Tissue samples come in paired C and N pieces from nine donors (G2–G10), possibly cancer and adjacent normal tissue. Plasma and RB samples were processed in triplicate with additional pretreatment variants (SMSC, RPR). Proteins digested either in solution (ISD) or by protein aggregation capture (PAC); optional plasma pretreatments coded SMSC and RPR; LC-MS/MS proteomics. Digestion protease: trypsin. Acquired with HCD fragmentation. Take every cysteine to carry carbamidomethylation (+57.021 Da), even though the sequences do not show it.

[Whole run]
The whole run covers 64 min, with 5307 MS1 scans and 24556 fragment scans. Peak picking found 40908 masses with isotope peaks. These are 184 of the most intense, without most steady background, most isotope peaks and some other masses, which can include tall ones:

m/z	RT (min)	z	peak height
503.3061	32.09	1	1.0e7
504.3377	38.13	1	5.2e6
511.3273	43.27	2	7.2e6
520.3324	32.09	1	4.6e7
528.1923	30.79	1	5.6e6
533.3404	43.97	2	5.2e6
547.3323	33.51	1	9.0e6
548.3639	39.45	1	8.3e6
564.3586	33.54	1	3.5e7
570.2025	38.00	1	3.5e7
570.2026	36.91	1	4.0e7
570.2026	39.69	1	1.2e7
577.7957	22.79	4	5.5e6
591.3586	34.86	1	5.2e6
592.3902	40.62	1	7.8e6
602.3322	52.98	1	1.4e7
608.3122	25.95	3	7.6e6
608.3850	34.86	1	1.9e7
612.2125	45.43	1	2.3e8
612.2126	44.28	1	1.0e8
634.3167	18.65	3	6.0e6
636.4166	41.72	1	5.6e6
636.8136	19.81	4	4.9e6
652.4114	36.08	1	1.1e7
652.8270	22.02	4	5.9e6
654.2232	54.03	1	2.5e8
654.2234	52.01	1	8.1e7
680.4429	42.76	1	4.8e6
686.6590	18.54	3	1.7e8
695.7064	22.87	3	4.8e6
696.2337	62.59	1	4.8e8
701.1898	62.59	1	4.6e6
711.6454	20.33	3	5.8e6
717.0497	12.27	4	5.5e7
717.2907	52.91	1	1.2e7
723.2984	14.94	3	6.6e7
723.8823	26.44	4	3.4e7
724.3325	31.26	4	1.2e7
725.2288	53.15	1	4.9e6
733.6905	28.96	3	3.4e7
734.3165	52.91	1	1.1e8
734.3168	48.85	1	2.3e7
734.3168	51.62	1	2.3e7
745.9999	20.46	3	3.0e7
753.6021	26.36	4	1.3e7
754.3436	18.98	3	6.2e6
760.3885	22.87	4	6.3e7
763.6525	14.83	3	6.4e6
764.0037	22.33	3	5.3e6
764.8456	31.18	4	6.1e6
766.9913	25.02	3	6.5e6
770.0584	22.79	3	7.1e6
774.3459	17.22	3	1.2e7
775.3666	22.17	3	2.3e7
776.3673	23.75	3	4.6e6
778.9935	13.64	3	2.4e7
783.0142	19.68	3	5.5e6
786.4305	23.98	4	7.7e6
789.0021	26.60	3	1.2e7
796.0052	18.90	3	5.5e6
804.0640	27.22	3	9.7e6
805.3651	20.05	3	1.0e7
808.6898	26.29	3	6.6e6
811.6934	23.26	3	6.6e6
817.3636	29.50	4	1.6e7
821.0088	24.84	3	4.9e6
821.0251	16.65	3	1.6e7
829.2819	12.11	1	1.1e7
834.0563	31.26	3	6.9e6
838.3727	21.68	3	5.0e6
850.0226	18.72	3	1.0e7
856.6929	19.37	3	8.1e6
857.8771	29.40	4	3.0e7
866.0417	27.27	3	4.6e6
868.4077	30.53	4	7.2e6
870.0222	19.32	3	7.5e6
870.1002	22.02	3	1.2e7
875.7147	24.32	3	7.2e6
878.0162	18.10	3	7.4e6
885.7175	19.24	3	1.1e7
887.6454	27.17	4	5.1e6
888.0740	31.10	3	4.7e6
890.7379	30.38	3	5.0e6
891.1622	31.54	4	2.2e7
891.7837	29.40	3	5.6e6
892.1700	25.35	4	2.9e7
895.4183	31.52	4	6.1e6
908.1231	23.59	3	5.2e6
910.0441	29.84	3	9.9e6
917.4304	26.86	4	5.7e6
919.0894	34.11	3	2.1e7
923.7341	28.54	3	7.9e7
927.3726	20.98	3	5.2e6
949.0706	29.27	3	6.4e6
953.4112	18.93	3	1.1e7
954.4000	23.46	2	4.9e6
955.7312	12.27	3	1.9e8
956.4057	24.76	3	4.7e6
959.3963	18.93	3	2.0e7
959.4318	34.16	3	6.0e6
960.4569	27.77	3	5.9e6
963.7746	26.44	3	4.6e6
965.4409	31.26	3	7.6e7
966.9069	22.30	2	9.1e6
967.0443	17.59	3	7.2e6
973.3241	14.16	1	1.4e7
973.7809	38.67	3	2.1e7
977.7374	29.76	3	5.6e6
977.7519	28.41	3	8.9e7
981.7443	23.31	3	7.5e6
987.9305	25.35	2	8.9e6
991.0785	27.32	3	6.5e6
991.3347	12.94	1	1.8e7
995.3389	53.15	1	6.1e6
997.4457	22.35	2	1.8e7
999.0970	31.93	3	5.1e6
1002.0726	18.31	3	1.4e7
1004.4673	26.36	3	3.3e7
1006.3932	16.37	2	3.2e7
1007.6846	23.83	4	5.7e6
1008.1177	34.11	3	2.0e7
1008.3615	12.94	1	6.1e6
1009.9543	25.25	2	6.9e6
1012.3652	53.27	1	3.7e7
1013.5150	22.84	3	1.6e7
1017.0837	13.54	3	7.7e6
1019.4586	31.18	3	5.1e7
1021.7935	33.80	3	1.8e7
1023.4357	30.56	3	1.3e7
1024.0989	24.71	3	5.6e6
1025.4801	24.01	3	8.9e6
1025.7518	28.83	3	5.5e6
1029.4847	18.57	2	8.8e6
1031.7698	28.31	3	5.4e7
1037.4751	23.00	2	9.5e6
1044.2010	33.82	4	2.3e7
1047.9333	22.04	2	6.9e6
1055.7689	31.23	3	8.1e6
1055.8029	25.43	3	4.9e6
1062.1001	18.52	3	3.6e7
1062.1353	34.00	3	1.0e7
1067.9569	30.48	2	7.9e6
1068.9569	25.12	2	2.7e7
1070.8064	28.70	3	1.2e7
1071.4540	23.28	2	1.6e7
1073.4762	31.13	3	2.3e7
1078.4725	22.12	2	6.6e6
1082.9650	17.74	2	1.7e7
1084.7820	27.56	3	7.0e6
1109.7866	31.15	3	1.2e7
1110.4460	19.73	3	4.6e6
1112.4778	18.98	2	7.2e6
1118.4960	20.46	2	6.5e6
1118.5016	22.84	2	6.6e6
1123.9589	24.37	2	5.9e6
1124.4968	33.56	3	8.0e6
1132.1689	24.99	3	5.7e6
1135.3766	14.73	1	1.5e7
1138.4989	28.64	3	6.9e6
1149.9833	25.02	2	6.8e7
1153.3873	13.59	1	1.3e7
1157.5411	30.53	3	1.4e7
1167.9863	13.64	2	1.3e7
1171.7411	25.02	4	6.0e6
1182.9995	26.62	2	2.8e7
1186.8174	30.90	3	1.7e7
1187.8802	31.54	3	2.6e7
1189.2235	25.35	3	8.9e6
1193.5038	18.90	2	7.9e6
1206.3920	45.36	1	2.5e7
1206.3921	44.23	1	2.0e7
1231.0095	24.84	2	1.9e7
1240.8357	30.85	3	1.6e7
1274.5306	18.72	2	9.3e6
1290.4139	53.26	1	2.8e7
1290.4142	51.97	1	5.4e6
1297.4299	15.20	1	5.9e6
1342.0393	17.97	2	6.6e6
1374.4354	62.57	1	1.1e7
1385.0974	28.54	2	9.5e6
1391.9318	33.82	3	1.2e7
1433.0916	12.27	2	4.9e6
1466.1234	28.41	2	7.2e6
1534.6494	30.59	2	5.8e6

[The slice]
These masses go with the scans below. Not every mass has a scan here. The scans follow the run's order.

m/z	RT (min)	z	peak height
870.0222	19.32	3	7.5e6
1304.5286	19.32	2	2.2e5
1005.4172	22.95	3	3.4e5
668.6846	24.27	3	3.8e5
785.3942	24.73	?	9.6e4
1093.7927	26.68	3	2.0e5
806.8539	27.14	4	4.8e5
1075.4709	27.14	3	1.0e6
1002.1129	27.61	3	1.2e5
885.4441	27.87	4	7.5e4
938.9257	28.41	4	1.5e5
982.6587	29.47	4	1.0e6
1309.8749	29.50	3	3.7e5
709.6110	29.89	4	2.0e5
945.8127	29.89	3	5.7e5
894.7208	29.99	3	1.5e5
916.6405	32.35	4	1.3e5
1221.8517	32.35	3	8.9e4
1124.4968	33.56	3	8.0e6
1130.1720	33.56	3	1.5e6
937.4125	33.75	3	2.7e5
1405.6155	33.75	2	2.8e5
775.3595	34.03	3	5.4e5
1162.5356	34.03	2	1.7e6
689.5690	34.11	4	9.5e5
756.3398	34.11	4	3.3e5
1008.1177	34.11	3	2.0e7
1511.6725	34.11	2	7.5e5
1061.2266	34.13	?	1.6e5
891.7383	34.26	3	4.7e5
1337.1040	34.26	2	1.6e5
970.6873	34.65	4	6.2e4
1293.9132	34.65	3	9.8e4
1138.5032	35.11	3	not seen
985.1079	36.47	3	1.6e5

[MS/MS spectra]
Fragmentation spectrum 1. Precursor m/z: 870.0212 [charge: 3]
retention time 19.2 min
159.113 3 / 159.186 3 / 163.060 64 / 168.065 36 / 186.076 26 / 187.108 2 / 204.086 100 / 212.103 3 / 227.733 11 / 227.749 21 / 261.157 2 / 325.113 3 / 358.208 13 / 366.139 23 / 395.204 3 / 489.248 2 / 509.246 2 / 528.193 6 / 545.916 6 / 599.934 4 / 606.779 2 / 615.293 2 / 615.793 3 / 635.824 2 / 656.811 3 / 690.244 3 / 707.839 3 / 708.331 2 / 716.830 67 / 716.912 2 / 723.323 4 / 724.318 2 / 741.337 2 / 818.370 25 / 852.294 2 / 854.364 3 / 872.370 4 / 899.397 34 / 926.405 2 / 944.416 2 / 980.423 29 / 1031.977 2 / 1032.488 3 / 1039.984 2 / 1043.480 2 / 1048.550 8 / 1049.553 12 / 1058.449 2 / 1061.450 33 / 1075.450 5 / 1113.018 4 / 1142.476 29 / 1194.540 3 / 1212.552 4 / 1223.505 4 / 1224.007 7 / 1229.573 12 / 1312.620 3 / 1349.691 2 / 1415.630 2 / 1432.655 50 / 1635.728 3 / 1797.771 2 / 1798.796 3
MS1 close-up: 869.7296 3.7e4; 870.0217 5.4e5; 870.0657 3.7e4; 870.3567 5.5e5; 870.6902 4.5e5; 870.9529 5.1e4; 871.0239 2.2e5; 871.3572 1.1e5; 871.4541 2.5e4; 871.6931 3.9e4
Candidate sequences:
* SVAHN[+1378.4757]MTMPNK (confidence 90%)
Assignments:
- 204.086: HexNAc
- 716.830: Y1^2+
- 1432.655: Y1
- 168.065: HexNAc-2H2O
- 899.397: Y3^2+
- 1061.450: Y5^2+
- 980.423: Y4^2+
- 186.076: HexNAc-H2O
- 818.370: Y2^2+
- 366.139: HexHexNAc
- 358.208: y3
- 1229.573: Y0
- 528.193: Hex2HexNAc
- 545.916: Y2^3+
- 599.934: Y3^3+
- 723.323: b7-H2O
- 872.370: b8
- 159.113: a2
- 854.364: b8-H2O
- 1635.728: Y2
- 615.793: Y0^2+ iso1
- 212.103: PN internal
- 395.204: b4
- 489.248: y4
- 187.108: b2
- 615.293: Y0^2+
- 741.337: b7
- 1043.480: y9
- 261.157: y2
- 1797.771: Y3
- 509.246: b5

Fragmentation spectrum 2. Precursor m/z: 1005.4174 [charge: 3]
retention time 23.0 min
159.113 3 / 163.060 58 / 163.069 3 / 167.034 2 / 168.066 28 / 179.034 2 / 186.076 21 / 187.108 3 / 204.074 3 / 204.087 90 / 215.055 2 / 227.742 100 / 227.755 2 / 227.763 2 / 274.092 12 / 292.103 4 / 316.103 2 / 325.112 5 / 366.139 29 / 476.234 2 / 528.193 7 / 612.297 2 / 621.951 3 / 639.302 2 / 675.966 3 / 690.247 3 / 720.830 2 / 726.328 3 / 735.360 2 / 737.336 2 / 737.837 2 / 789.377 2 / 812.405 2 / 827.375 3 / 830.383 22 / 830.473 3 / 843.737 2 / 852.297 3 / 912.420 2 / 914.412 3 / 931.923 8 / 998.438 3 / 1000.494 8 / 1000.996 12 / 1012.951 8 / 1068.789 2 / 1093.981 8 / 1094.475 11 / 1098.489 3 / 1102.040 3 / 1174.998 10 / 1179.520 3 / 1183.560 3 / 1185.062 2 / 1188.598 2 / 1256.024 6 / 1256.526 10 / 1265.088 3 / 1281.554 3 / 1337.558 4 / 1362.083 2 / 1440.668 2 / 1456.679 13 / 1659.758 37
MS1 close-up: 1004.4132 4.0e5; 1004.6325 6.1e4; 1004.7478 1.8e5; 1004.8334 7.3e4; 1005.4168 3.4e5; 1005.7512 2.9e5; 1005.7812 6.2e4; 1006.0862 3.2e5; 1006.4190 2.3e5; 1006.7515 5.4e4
Candidate sequences:
* HPEDSDVEM[+15.9949]MENDSRKEMTAACYPR (confidence 35%)
* HPEDSDVEMM[+15.9949]ENDSRKEMTAACYPR (confidence 25%)
Assignments (first sequence):
- 1174.998: b20^2+
- 1098.489: y9
- 914.412: y15^2+
- 735.360: y12^2+
- 737.336: y6

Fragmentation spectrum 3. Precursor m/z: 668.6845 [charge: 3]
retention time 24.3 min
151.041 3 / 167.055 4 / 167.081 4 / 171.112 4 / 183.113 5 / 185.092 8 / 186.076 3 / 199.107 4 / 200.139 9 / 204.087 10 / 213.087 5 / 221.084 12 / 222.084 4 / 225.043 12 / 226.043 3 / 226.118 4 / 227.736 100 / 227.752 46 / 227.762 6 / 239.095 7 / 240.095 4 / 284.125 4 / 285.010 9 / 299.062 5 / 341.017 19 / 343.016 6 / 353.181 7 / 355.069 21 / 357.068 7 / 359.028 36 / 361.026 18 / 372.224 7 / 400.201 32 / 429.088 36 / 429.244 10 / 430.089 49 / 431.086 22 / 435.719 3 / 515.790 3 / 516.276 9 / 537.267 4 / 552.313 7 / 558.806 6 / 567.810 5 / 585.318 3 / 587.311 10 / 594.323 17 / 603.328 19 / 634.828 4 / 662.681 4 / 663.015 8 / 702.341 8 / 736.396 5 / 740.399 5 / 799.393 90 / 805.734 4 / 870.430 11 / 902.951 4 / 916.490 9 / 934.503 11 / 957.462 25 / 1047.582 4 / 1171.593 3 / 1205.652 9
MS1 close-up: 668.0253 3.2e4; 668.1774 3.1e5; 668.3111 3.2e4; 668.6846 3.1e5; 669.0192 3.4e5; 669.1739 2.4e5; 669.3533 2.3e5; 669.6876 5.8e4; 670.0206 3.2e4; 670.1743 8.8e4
Candidate sequences:
* AKPSPAPSPTISAPDASGPQK (confidence 99%)
Assignments:
- 799.393: y8
- 400.201: y8^2+
- 957.462: y10
- 603.328: b13^2+
- 594.323: b13-H2O^2+
- 934.503: b10
- 870.430: y9
- 429.244: y4
- 587.311: y6
- 916.490: b10-H2O
- 516.276: y5
- 200.139: b2
- 1205.652: b13
- 663.015: precursor-H2O^3+ iso1
- 185.092: PS internal
- 702.341: y7
- 353.181: PSPA internal
- 372.224: y3
- 552.313: b6
- 558.806: b12-H2O^2+
- 736.396: b8
- 183.113: b2-NH3
- 567.810: b12^2+
- 213.087: PD internal
- 662.681: precursor-H2O^3+
- 284.125: APD internal
- 1047.582: b11
- 537.267: PSPAPS internal
- 167.081: PS-H2O internal
- 226.118: PQ internal
- 199.107: PT internal
- 171.112: PT-CO internal
- 634.828: y13^2+
- 902.951: y19^2+
- 435.719: y9^2+
- 1171.593: y12

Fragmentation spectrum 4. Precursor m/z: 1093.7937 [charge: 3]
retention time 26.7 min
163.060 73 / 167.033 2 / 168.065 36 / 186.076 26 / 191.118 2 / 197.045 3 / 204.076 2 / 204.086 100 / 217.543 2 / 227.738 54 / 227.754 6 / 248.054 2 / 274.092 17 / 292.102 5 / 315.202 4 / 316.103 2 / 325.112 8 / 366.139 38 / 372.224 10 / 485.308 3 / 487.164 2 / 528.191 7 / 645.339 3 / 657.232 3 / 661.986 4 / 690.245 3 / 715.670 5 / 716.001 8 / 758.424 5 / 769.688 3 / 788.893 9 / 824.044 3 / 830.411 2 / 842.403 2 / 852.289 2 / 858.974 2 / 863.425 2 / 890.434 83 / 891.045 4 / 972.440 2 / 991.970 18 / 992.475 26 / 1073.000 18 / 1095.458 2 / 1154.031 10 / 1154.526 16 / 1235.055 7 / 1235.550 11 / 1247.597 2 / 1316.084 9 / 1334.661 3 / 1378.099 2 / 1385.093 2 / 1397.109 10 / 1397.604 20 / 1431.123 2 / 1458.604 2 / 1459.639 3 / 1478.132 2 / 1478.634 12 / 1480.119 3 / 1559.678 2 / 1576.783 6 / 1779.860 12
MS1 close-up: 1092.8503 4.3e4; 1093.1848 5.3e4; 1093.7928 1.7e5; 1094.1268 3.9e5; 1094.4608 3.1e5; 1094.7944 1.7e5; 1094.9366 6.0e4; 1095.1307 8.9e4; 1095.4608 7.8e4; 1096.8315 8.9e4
Candidate sequences:
* KNSTLCDLCIGPAK with an N-glycan of about 1703 Da, composition not settled (confidence 90%)
Assignments:
- 204.086: HexNAc
- 890.434: Y1^2+
- 366.139: HexHexNAc
- 168.065: HexNAc-2H2O
- 186.076: HexNAc-H2O
- 992.475: Y2^2+ iso1
- 1073.000: Y3^2+
- 991.970: Y2^2+
- 1154.526: Y4^2+ iso1
- 1779.860: Y1
- 1235.550: Y5^2+ iso1
- 372.224: y4
- 1154.031: Y4^2+
- 788.893: Y0^2+
- 716.001: Y3^3+ iso1
- 1235.055: Y5^2+
- 528.191: Hex2HexNAc
- 1576.783: Y0
- 715.670: Y3^3+
- 758.424: y7
- 315.202: y3
- 769.688: Y4^3+
- 645.339: y6
- 485.308: y5
- 1247.597: y11

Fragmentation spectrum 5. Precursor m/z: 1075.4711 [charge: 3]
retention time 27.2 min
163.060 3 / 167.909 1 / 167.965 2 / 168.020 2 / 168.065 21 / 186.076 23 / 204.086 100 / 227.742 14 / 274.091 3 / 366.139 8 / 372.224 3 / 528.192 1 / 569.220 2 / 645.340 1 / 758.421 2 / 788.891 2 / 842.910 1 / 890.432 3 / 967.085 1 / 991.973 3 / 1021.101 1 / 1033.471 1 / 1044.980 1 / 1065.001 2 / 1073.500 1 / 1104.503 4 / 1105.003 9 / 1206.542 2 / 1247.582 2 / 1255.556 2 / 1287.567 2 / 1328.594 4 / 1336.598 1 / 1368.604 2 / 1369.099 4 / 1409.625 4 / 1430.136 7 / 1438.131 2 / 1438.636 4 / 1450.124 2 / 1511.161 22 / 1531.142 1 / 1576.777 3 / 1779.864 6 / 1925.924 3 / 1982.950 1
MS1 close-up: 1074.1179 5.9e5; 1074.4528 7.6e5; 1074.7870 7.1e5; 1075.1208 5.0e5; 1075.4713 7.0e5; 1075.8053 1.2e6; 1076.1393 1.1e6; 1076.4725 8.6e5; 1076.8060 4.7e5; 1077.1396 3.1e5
Candidate sequences:
* KN[+1647.6132]STLCDLCIGPAK (confidence 90%)
Assignments:
- 204.086: HexNAc
- 186.076: HexNAc-H2O
- 168.065: HexNAc-2H2O
- 366.139: HexHexNAc
- 1779.864: Y1
- 1925.924: Y1+Fuc
- 890.432: Y1^2+
- 372.224: y4
- 991.973: Y2^2+
- 1576.777: Y0
- 1065.001: Y2+Fuc^2+
- 758.421: y7
- 788.891: Y0^2+
- 1033.471: y9
- 1982.950: Y2
- 528.192: Hex2HexNAc
- 645.340: y6

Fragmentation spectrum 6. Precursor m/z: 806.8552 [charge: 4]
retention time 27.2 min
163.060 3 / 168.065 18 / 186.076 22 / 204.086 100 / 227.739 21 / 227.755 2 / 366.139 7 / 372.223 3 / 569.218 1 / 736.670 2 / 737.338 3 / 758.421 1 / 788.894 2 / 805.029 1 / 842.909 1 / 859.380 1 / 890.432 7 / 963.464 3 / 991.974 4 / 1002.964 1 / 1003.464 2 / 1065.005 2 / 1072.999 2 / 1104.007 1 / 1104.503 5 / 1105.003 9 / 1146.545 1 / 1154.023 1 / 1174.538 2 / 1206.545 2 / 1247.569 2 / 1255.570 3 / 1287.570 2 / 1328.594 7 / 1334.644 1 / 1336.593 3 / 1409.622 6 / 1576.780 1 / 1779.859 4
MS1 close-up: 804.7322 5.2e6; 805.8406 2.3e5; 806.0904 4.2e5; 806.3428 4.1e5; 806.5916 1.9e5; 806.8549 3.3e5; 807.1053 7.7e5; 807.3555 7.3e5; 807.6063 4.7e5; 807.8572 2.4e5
Candidate sequences:
* KN[+1647.6132]STLCDLCIGPAK (confidence 90%)
Assignments:
- 204.086: HexNAc
- 186.076: HexNAc-H2O
- 168.065: HexNAc-2H2O
- 890.432: Y1^2+
- 366.139: HexHexNAc
- 991.974: Y2^2+
- 1779.859: Y1
- 963.464: Y1+Fuc^2+
- 372.223: y4
- 788.894: Y0^2+
- 1072.999: Y3^2+
- 1065.005: Y2+Fuc^2+
- 758.421: y7
- 1576.780: Y0
- 1146.545: y10
- 1334.644: y12
- 1154.023: Y4^2+

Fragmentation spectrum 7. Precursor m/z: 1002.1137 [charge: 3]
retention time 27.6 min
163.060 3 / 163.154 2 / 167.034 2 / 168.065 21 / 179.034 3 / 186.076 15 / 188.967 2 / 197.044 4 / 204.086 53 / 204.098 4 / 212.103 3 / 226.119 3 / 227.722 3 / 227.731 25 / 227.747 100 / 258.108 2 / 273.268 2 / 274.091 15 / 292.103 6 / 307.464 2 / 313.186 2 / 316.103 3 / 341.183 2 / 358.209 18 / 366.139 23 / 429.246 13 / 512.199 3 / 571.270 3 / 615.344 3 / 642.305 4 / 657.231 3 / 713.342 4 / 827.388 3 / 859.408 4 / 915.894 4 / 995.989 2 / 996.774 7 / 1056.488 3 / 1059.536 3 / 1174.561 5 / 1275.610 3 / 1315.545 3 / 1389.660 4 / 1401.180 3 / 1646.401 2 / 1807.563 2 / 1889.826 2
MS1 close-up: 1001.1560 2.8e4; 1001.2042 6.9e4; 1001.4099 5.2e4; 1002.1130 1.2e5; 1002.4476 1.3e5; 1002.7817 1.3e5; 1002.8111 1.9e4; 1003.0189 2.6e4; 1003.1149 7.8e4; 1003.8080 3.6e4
Candidate sequences:
* ALQEEAANSADDQSGGANTDSLDESVAPNK (confidence 90%)
Assignments:
- 358.209: y3
- 429.246: y4
- 1174.561: y11
- 713.342: b7
- 1389.660: y13
- 642.305: b6
- 859.408: y8
- 571.270: b5
- 1059.536: y10
- 615.344: y6
- 1275.610: y12
- 827.388: b8
- 341.183: y3-NH3
- 313.186: b3

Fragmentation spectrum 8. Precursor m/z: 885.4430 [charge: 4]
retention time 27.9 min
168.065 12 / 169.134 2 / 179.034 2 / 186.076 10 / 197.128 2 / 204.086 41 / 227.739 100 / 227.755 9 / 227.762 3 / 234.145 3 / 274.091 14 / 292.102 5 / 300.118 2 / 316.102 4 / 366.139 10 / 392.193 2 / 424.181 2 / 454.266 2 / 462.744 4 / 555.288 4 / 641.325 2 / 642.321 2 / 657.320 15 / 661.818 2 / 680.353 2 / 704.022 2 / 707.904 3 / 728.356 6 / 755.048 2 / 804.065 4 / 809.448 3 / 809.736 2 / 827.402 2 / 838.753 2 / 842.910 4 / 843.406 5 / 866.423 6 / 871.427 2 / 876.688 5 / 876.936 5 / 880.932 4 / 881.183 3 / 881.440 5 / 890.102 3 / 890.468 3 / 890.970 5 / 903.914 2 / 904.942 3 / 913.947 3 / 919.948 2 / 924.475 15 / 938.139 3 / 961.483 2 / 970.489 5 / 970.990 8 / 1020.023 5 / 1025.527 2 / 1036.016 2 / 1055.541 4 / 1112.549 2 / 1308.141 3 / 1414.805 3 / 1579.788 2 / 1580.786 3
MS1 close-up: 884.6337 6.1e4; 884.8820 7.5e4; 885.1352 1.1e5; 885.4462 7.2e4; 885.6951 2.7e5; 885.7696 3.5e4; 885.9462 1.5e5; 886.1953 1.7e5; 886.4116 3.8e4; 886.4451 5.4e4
Candidate sequences:
* KEPVPAQTTDSRPSSSASLVASTESTPVAPGGPDSK (confidence 90%)
Assignments:
- 924.475: y10
- 657.320: y7
- 970.990: b19^2+ iso1
- 728.356: y8
- 881.440: precursor-NH3^4+ iso1
- 970.489: b19^2+
- 1020.023: b20^2+
- 1055.541: b21^2+
- 880.932: precursor-H2O^4+
- 462.744: y10^2+
- 234.145: y2
- 904.942: b18-H2O^2+
- 881.183: precursor-NH3^4+
- 1308.141: b26^2+
- 913.947: b18^2+
- 680.353: b20^3+
- 1112.549: y12
- 454.266: b4
- 961.483: b29^3+
- 809.736: b24^3+
- 1025.527: y11
- 838.753: b25^3+
- 300.118: PDS internal
- 424.181: PGGPD internal

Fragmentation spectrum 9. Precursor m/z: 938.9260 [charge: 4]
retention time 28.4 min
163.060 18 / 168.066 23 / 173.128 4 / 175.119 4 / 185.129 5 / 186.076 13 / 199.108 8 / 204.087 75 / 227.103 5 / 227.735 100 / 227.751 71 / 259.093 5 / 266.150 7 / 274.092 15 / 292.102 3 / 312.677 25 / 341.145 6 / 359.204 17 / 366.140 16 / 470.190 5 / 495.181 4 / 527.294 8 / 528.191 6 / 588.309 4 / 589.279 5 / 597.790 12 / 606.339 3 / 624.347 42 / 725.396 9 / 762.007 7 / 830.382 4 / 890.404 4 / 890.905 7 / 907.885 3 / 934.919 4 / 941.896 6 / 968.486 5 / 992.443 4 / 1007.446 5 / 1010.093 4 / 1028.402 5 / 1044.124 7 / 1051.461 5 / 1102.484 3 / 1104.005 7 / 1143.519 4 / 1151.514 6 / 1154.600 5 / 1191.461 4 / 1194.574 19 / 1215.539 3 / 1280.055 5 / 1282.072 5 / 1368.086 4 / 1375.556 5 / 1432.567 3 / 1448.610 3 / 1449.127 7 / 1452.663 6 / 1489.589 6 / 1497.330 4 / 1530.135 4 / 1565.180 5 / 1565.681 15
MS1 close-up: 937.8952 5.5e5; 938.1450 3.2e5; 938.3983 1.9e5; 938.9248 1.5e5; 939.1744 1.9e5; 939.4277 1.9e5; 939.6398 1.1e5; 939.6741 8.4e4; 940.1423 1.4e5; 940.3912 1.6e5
Candidate sequences:
* LAEGEEEKPEPDGSSEESISTVEEPENETPPAPSR (confidence 90%)
Assignments:
- 624.347: y6
- 312.677: y6^2+
- 1194.574: y11
- 359.204: y3
- 1565.681: b29^2+ iso1
- 597.790: y11^2+
- 725.396: y7
- 527.294: y5
- 266.150: PPA internal
- 341.145: PEN internal
- 941.896: b18-H2O^2+
- 1452.663: y13
- 1007.446: b19^2+
- 185.129: b2
- 589.279: y11-NH3^2+
- 470.190: EPEN internal
- 1280.055: b24^2+
- 1565.180: b29^2+
- 968.486: y9
- 175.119: y1
- 1215.539: b23^2+
- 606.339: y6-H2O

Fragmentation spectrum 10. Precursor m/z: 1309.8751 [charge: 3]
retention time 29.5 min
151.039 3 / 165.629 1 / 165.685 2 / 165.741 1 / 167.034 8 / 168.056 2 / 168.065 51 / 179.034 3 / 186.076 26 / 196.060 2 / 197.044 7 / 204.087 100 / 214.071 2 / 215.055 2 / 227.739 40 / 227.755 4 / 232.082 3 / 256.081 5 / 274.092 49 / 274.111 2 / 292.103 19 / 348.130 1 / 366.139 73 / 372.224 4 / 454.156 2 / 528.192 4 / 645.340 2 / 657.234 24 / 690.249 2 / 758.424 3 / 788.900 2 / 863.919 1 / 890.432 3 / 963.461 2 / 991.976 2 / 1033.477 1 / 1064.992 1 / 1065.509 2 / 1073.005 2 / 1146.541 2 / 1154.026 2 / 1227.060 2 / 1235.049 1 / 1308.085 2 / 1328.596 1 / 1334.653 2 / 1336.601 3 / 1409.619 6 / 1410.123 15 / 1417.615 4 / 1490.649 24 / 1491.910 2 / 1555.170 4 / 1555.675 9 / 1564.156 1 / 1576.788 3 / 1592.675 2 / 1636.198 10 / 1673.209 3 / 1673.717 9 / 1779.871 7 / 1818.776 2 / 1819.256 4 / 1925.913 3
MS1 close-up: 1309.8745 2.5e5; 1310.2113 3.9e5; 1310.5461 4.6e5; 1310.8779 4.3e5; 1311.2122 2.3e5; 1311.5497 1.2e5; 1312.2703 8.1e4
Candidate sequences:
* KN[+2350.8304]STLCDLCIGPAK (confidence 90%)
Assignments:
- 204.087: HexNAc
- 366.139: HexHexNAc
- 168.065: HexNAc-2H2O
- 274.092: NeuAc-H2O
- 186.076: HexNAc-H2O
- 657.234: HexHexNAcNeuAc
- 292.103: NeuAc
- 1779.871: Y1
- 528.192: Hex2HexNAc
- 372.224: y4
- 890.432: Y1^2+
- 1576.788: Y0
- 1925.913: Y1+Fuc
- 758.424: y7
- 1154.026: Y4^2+
- 991.976: Y2^2+
- 645.340: y6
- 963.461: Y1+Fuc^2+
- 788.900: Y0^2+
- 1073.005: Y3^2+
- 1334.653: y12
- 1033.477: y9
- 1235.049: Y5^2+

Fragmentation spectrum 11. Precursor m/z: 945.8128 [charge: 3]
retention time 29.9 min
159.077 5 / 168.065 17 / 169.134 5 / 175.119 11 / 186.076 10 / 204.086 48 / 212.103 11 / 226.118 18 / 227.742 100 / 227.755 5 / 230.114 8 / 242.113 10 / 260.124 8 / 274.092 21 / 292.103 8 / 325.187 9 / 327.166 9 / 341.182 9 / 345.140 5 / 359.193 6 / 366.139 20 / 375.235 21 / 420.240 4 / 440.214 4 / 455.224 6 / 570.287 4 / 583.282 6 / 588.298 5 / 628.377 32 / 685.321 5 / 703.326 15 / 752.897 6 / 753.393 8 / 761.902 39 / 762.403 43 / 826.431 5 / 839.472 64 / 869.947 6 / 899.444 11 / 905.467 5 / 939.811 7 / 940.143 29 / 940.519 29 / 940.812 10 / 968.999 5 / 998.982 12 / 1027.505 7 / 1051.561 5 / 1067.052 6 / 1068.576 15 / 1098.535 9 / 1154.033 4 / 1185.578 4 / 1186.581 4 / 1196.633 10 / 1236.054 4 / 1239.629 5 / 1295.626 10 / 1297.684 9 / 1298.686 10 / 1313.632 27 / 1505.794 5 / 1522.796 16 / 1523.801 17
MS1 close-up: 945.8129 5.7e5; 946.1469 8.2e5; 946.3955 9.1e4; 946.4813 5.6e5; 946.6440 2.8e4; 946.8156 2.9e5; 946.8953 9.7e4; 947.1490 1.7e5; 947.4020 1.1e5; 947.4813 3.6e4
Candidate sequences:
* TGTVTQDPVQASQPQTQQTPNPGVSLR (confidence 99%)
Assignments:
- 839.472: y8
- 762.403: y14^2+ iso1
- 761.902: y14^2+
- 628.377: y6
- 940.519: y9
- 940.143: precursor-NH3^3+
- 1313.632: b13
- 375.235: y3
- 226.118: QP internal
- 1523.801: y14 iso1
- 1522.796: y14
- 1068.576: y10
- 703.326: b7
- 175.119: y1
- 212.103: PN internal
- 899.444: b9
- 1196.633: y11
- 242.113: b3-H2O
- 1298.686: y12 iso1
- 1295.626: b13-H2O
- 325.187: PVQ internal
- 1297.684: y12
- 341.182: b4-H2O
- 1098.535: b11
- 327.166: PQT internal
- 753.393: y14-NH3^2+
- 230.114: TQ internal
- 260.124: b3
- 1027.505: b10
- 939.811: precursor-H2O^3+
- 455.224: QPQT internal
- 359.193: b4
- 583.282: PQTQQ internal
- 1067.052: y20^2+
- 752.897: y14-H2O^2+
- 685.321: b7-H2O
- 968.999: y18^2+
- 345.140: TQD internal
- 1051.561: y10-NH3
- 588.298: b6
- 159.077: b2
- 1186.581: b12 iso1
- 420.240: y8^2+
- 1185.578: b12
- 570.287: b6-H2O
- 440.214: QDPV internal

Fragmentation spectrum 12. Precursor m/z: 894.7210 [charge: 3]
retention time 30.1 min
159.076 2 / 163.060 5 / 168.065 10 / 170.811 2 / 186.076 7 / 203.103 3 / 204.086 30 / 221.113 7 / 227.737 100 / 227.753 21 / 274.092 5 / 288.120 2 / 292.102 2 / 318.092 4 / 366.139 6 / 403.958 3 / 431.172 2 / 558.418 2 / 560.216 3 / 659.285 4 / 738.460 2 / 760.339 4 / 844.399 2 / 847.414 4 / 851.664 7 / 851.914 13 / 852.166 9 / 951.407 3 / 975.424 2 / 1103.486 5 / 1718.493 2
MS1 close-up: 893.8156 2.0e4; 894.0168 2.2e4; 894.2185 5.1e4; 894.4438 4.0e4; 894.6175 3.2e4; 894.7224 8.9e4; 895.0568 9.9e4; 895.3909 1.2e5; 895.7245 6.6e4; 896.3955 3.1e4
Candidate sequences:
* DSDLEVTSQQPAATCQPSCTGEVTT (confidence 90%)
Assignments:
- 221.113: y2
- 1103.486: b10
- 659.285: b6
- 318.092: b3
- 760.339: b7
- 951.407: y9
- 203.103: y2-H2O
- 560.216: b5
- 975.424: b9
- 431.172: b4

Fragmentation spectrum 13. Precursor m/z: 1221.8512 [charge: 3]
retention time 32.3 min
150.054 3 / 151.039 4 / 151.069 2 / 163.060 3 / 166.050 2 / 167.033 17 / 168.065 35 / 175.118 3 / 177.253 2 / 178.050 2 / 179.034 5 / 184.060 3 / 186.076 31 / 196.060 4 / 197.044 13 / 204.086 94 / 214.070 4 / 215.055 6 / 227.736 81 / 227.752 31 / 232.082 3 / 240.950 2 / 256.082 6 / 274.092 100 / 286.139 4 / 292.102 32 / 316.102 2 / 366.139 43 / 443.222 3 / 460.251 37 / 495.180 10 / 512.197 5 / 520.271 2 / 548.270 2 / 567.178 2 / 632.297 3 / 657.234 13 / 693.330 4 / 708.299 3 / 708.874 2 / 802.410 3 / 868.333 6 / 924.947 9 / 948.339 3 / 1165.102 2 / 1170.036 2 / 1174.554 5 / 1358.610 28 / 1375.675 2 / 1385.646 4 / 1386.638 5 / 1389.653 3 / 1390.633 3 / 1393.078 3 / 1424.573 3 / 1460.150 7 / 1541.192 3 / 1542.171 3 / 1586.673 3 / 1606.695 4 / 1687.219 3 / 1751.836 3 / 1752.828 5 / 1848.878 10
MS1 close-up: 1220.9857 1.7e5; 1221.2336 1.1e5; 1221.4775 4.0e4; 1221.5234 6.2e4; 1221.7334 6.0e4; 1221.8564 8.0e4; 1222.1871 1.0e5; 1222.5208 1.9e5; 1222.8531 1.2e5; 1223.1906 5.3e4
Candidate sequences:
* GVEYVCCPPPATPNPSGMAVGDPSTR with O-linked sugar of composition HexNAc1Hex1NeuAc2 (+947.323 Da); the site is not settled (confidence 90%)
Assignments:
- 274.092: NeuAc-H2O
- 204.086: HexNAc
- 366.139: HexHexNAc
- 460.251: y4
- 168.065: HexNAc-2H2O
- 292.102: NeuAc
- 186.076: HexNAc-H2O
- 1358.610: Y0^2+
- 657.234: HexHexNAcNeuAc
- 1848.878: y19
- 924.947: y19^2+
- 1460.150: Y1^2+
- 868.333: b7
- 1752.828: y18 iso1
- 1174.554: y12
- 1386.638: y14 iso1
- 1385.646: y14
- 286.139: b3
- 693.330: y14^2+
- 632.297: y6
- 443.222: y4-NH3
- 802.410: y8
- 708.299: b6
- 1751.836: y18
- 175.118: y1
- 548.270: b5

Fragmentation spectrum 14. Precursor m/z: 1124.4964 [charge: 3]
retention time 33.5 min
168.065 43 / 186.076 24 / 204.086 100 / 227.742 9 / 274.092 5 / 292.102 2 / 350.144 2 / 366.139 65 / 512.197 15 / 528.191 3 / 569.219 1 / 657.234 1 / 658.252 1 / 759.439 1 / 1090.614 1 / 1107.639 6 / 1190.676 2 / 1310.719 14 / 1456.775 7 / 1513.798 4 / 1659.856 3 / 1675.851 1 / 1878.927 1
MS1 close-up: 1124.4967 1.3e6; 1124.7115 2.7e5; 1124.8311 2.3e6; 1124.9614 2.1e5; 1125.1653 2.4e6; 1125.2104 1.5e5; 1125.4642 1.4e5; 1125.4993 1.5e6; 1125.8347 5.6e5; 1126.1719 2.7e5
Candidate sequences: unknown

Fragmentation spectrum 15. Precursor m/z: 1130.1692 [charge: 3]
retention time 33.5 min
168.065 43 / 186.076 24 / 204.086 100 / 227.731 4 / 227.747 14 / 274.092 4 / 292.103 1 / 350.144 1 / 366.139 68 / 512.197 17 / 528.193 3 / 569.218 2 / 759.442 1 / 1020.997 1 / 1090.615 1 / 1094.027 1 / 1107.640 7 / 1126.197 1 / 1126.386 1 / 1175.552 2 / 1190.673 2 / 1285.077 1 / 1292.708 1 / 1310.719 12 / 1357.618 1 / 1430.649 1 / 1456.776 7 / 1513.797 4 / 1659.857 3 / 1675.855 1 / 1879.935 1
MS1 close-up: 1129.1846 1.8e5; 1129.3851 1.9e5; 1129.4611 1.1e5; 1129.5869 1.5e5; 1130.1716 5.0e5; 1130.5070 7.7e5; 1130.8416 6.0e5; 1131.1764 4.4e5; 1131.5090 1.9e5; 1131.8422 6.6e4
Candidate sequences: unassigned

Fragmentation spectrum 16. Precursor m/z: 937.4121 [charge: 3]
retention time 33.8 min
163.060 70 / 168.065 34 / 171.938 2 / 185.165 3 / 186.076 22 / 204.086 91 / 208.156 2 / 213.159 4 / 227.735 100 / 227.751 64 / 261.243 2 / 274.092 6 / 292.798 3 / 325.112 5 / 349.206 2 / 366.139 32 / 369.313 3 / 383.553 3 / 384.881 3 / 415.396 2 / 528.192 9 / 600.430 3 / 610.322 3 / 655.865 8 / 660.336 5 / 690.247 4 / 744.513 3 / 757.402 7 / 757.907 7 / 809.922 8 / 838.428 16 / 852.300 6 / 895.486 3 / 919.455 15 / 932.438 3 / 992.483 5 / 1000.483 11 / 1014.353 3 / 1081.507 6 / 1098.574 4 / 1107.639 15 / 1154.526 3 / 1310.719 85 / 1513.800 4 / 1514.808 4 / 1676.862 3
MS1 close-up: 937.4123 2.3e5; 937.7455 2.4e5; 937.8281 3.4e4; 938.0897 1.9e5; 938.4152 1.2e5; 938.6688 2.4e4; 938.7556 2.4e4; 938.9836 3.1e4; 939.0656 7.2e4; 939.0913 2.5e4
Candidate sequences:
* VLTLAN[+1702.5813]FTTK (confidence 90%)
Assignments:
- 204.086: HexNAc
- 1310.719: Y1
- 168.065: HexNAc-2H2O
- 366.139: HexHexNAc
- 186.076: HexNAc-H2O
- 838.428: Y3^2+
- 919.455: Y4^2+
- 1107.639: Y0
- 1000.483: Y5^2+
- 528.192: Hex2HexNAc
- 655.865: Y1^2+
- 757.907: Y2^2+ iso1
- 757.402: Y2^2+
- 1514.808: Y2 iso1
- 213.159: b2
- 1513.800: Y2
- 185.165: a2
- 895.486: y8
- 610.322: y5
- 349.206: y3

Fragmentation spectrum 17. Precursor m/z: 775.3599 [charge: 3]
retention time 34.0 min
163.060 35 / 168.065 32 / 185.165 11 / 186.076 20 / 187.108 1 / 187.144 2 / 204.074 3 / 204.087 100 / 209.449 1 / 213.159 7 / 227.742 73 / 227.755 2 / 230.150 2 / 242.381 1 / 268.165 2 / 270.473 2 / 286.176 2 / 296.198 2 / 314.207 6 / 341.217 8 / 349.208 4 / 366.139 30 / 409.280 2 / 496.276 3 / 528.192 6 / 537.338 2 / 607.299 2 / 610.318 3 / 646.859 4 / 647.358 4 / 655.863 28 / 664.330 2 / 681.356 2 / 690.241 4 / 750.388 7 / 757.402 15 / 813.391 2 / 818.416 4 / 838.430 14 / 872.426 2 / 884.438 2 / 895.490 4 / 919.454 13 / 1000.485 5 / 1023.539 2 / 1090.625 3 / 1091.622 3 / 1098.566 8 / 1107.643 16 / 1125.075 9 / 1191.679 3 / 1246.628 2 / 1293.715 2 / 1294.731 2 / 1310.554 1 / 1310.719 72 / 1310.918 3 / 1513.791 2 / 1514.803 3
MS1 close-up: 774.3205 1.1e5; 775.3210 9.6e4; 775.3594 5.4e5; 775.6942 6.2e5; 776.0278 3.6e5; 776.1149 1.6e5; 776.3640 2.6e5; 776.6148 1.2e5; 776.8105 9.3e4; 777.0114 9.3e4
Candidate sequences:
* VLTLAN[+1216.4229]FTTK (confidence 90%)
Assignments:
- 204.087: HexNAc
- 1310.719: Y1
- 168.065: HexNAc-2H2O
- 366.139: HexHexNAc
- 655.863: Y1^2+
- 186.076: HexNAc-H2O
- 1107.643: Y0
- 757.402: Y2^2+
- 838.430: Y3^2+
- 919.454: Y4^2+
- 185.165: a2
- 213.159: b2
- 528.192: Hex2HexNAc
- 314.207: b3
- 1000.485: Y5^2+
- 349.208: y3
- 895.490: y8
- 496.276: y4
- 1514.803: Y2 iso1
- 610.318: y5
- 1513.791: Y2
- 296.198: b3-H2O
- 681.356: y6
- 286.176: TLA internal
- 230.150: y2-H2O
- 409.280: b4-H2O
- 268.165: TLA-H2O internal
- 664.330: y6-NH3

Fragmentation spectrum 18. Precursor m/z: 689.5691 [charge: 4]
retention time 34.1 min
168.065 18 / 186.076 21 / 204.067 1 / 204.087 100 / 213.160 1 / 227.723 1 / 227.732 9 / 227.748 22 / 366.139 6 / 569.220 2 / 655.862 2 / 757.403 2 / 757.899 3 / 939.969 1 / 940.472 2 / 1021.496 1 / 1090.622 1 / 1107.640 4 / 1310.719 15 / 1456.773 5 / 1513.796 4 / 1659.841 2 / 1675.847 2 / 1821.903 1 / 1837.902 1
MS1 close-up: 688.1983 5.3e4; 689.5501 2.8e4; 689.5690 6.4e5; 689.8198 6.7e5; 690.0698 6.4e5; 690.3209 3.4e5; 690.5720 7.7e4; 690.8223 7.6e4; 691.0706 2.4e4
Candidate sequences: no confident match

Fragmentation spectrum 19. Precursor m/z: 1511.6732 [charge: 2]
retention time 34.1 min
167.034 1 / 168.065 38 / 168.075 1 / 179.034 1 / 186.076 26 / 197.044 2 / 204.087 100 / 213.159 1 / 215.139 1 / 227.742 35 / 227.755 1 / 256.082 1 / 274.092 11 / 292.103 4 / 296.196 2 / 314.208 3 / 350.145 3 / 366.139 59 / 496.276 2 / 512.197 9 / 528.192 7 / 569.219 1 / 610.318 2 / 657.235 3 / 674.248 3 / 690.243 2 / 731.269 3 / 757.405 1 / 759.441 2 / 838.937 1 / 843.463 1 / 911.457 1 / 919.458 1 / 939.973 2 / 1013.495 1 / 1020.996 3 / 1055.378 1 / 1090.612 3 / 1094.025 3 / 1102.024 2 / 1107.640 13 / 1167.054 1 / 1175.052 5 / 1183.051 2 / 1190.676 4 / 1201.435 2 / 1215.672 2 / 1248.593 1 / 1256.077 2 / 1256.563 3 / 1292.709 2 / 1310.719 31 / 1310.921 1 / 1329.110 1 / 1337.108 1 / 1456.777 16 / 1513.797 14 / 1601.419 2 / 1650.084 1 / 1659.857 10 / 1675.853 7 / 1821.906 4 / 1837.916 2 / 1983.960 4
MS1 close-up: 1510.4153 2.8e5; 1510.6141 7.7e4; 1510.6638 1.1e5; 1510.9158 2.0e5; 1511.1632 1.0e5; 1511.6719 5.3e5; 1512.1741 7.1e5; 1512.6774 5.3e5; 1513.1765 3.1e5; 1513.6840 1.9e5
Candidate sequences:
* VLTLANFTTK, glycosylated (about 1915 Da of glycan, composition uncertain) (confidence 90%)
Assignments:
- 204.087: HexNAc
- 366.139: HexHexNAc
- 168.065: HexNAc-2H2O
- 1310.719: Y1
- 186.076: HexNAc-H2O
- 1456.777: Y1+Fuc
- 1513.797: Y2
- 1107.640: Y0
- 1659.857: Y2+Fuc
- 512.197: HexHexNAcFuc
- 528.192: Hex2HexNAc
- 1675.853: Y3
- 314.208: b3
- 1837.916: Y4
- 496.276: y4
- 296.196: b3-H2O
- 759.441: b7
- 610.318: y5
- 919.458: Y4^2+
- 215.139: LT internal
- 213.159: b2
- 757.405: Y2^2+
- 843.463: b8-NH3

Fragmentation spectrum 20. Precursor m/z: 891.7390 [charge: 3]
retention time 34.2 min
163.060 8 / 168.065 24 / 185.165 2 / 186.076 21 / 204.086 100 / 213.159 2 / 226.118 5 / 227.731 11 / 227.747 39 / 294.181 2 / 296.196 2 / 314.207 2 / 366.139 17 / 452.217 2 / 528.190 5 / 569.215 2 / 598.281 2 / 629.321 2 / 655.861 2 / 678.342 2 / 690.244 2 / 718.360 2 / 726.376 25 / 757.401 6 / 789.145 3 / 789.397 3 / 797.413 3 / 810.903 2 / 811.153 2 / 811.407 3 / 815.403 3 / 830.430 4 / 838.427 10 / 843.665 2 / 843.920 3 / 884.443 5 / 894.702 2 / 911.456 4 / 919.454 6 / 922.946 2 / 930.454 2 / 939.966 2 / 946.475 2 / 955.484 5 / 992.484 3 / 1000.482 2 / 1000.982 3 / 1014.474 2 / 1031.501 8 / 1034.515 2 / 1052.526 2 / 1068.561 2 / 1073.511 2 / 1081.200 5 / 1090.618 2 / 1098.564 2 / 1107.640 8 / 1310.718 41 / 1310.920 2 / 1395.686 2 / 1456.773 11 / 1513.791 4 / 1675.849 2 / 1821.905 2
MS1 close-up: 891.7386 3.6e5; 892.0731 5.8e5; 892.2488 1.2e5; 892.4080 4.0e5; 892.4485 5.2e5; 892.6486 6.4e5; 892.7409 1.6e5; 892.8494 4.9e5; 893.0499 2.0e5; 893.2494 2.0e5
Candidate sequences:
* VLTLAN[+1565.5601]FTTK (confidence 90%)
Assignments:
- 204.086: HexNAc
- 1310.718: Y1
- 168.065: HexNAc-2H2O
- 186.076: HexNAc-H2O
- 366.139: HexHexNAc
- 1456.773: Y1+Fuc
- 838.427: Y3^2+
- 1107.640: Y0
- 919.454: Y4^2+
- 757.401: Y2^2+
- 528.190: Hex2HexNAc
- 1513.791: Y2
- 830.430: Y2+Fuc^2+
- 1000.982: Y5^2+ iso1
- 185.165: a2
- 1675.849: Y3
- 213.159: b2
- 655.861: Y1^2+
- 296.196: b3-H2O
- 314.207: b3
- 1000.482: Y5^2+

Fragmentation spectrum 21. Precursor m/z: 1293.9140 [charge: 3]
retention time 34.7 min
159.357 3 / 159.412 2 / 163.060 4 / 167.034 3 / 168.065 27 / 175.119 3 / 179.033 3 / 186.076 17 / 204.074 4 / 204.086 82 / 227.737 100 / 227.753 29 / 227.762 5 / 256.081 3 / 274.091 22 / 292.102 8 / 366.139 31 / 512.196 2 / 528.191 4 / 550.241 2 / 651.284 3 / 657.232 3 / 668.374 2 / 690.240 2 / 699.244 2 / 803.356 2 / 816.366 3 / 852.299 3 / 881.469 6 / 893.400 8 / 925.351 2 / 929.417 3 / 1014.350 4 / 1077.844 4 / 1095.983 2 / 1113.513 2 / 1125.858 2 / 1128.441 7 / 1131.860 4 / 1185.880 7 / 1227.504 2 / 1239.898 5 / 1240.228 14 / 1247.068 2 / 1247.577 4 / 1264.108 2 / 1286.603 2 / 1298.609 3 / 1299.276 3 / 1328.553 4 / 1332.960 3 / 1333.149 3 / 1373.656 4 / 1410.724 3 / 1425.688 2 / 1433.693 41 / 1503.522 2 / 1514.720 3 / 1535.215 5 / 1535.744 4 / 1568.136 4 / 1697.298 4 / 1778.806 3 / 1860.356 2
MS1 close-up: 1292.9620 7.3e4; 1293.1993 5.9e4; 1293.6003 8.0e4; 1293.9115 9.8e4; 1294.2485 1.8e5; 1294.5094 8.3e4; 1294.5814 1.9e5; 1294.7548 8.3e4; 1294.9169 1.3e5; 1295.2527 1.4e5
Candidate sequences:
* WLNRPQNISILTVCESTTGACSR with an N-glycan of about 1216 Da, composition not settled (confidence 90%)
Assignments:
- 204.086: HexNAc
- 1433.693: Y1^2+
- 366.139: HexHexNAc
- 168.065: HexNAc-2H2O
- 186.076: HexNAc-H2O
- 1128.441: y10
- 1185.880: Y5^3+
- 1535.215: Y2^2+
- 528.191: Hex2HexNAc
- 1077.844: Y3^3+
- 1131.860: Y4^3+
- 1697.298: Y4^2+
- 1328.553: y12
- 175.119: y1
- 651.284: y6
- 1227.504: y11
- 550.241: y5
- 668.374: b11^2+

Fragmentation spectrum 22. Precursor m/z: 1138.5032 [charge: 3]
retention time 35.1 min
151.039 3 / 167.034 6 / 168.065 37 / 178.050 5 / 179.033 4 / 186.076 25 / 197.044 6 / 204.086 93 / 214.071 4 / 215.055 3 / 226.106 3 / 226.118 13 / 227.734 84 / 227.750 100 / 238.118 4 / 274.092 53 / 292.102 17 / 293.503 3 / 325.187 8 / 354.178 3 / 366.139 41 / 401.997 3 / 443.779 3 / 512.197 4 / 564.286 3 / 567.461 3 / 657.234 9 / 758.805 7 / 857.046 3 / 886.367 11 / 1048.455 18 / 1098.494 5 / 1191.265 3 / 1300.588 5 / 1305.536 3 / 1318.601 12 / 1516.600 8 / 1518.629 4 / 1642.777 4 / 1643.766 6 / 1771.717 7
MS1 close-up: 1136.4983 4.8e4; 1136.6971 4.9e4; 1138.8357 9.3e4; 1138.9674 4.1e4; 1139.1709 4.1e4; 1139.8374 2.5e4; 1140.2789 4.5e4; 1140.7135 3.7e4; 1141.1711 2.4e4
Candidate sequences:
* CSETGGGVAESAIVPQVPSAPGTSETDCMYGNGK (confidence 60%)
Assignments:
- 1048.455: y20^2+
- 1318.601: b14
- 886.367: y17^2+
- 1516.600: y14
- 1771.717: y17
- 758.805: y14^2+
- 1300.588: b14-H2O
- 1642.777: b17

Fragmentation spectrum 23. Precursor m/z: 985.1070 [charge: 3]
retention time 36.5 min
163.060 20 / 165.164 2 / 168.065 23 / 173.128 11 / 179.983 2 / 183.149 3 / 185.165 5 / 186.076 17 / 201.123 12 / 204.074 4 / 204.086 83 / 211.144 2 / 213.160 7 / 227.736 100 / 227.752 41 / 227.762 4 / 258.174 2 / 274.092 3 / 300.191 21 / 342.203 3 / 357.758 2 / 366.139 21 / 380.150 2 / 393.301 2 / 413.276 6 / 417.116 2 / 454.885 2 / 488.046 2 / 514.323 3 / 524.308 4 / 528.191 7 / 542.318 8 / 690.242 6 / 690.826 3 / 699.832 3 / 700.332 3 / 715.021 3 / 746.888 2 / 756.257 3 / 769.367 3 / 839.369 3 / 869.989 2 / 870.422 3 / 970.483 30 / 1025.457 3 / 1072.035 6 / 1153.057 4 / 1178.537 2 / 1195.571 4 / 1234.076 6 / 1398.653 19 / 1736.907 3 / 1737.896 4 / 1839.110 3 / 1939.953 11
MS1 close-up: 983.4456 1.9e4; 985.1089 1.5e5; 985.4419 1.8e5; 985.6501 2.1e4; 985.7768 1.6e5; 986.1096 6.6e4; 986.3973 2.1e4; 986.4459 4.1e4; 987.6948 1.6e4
Candidate sequences:
* SIVLEPIYWN[+1216.4229]SSNSK (confidence 90%)
Assignments:
- 204.086: HexNAc
- 970.483: Y1^2+
- 168.065: HexNAc-2H2O
- 366.139: HexHexNAc
- 300.191: b3
- 186.076: HexNAc-H2O
- 201.123: b2
- 173.128: a2
- 1939.953: Y1
- 542.318: b5
- 528.191: Hex2HexNAc
- 213.160: IV internal
- 1234.076: Y4^2+
- 413.276: b4
- 185.165: IV-CO internal
- 1195.571: y10
- 1153.057: Y3^2+
- 524.308: b5-H2O
- 183.149: PI-CO internal
- 342.203: VLE internal
- 514.323: a5
- 715.021: Y2^3+
- 1178.537: y10-NH3
- 211.144: PI internal

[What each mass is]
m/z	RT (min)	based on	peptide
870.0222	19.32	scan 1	SVAHN[+1378.4757]MTMPNK
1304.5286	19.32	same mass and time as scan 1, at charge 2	SVAHN[+1378.4757]MTMPNK
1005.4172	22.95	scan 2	HPEDSDVEM[+15.9949]MENDSRKEMTAACYPR (only a guess)
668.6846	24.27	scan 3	AKPSPAPSPTISAPDASGPQK
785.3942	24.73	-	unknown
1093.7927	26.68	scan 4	KNSTLCDLCIGPAK carrying about 1703 Da of N-glycan of unsettled composition
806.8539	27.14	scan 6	KN[+1647.6132]STLCDLCIGPAK
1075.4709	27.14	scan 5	KN[+1647.6132]STLCDLCIGPAK
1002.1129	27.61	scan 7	ALQEEAANSADDQSGGANTDSLDESVAPNK
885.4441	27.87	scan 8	KEPVPAQTTDSRPSSSASLVASTESTPVAPGGPDSK
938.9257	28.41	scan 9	LAEGEEEKPEPDGSSEESISTVEEPENETPPAPSR
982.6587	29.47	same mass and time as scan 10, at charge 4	KN[+2350.8304]STLCDLCIGPAK
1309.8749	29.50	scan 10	KN[+2350.8304]STLCDLCIGPAK
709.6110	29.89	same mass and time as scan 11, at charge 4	TGTVTQDPVQASQPQTQQTPNPGVSLR
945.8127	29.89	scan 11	TGTVTQDPVQASQPQTQQTPNPGVSLR
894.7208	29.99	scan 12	DSDLEVTSQQPAATCQPSCTGEVTT
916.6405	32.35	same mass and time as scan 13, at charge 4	GVEYVCCPPPATPNPSGMAVGDPSTR with O-linked sugar of composition HexNAc1Hex1NeuAc2 (+947.323 Da) (unlocalised)
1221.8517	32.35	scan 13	GVEYVCCPPPATPNPSGMAVGDPSTR plus O-linked sugar of composition HexNAc1Hex1NeuAc2 (+947.323 Da), site not determined
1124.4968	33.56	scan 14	unknown
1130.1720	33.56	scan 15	unknown
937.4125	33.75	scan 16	VLTLAN[+1702.5813]FTTK
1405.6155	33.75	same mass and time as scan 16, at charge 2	VLTLAN[+1702.5813]FTTK
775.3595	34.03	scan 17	VLTLAN[+1216.4229]FTTK
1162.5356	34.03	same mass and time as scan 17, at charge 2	VLTLAN[+1216.4229]FTTK
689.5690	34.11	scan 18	unknown
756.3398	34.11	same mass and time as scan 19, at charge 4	VLTLANFTTK, glycosylated (about 1915 Da of glycan, composition uncertain)
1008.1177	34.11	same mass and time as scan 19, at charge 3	VLTLANFTTK, glycosylated (about 1915 Da of glycan, composition uncertain)
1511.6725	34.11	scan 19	VLTLANFTTK with an N-glycan of about 1915 Da, composition not settled
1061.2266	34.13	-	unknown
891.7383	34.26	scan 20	VLTLAN[+1565.5601]FTTK
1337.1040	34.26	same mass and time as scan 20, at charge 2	VLTLAN[+1565.5601]FTTK
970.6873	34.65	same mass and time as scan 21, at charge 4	WLNRPQNISILTVCESTTGACSR carrying about 1216 Da of N-glycan of unsettled composition
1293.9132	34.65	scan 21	WLNRPQNISILTVCESTTGACSR with an N-glycan of about 1216 Da, composition not settled
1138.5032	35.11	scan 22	CSETGGGVAESAIVPQVPSAPGTSETDCMYGNGK (uncertain)
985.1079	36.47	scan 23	SIVLEPIYWN[+1216.4229]SSNSK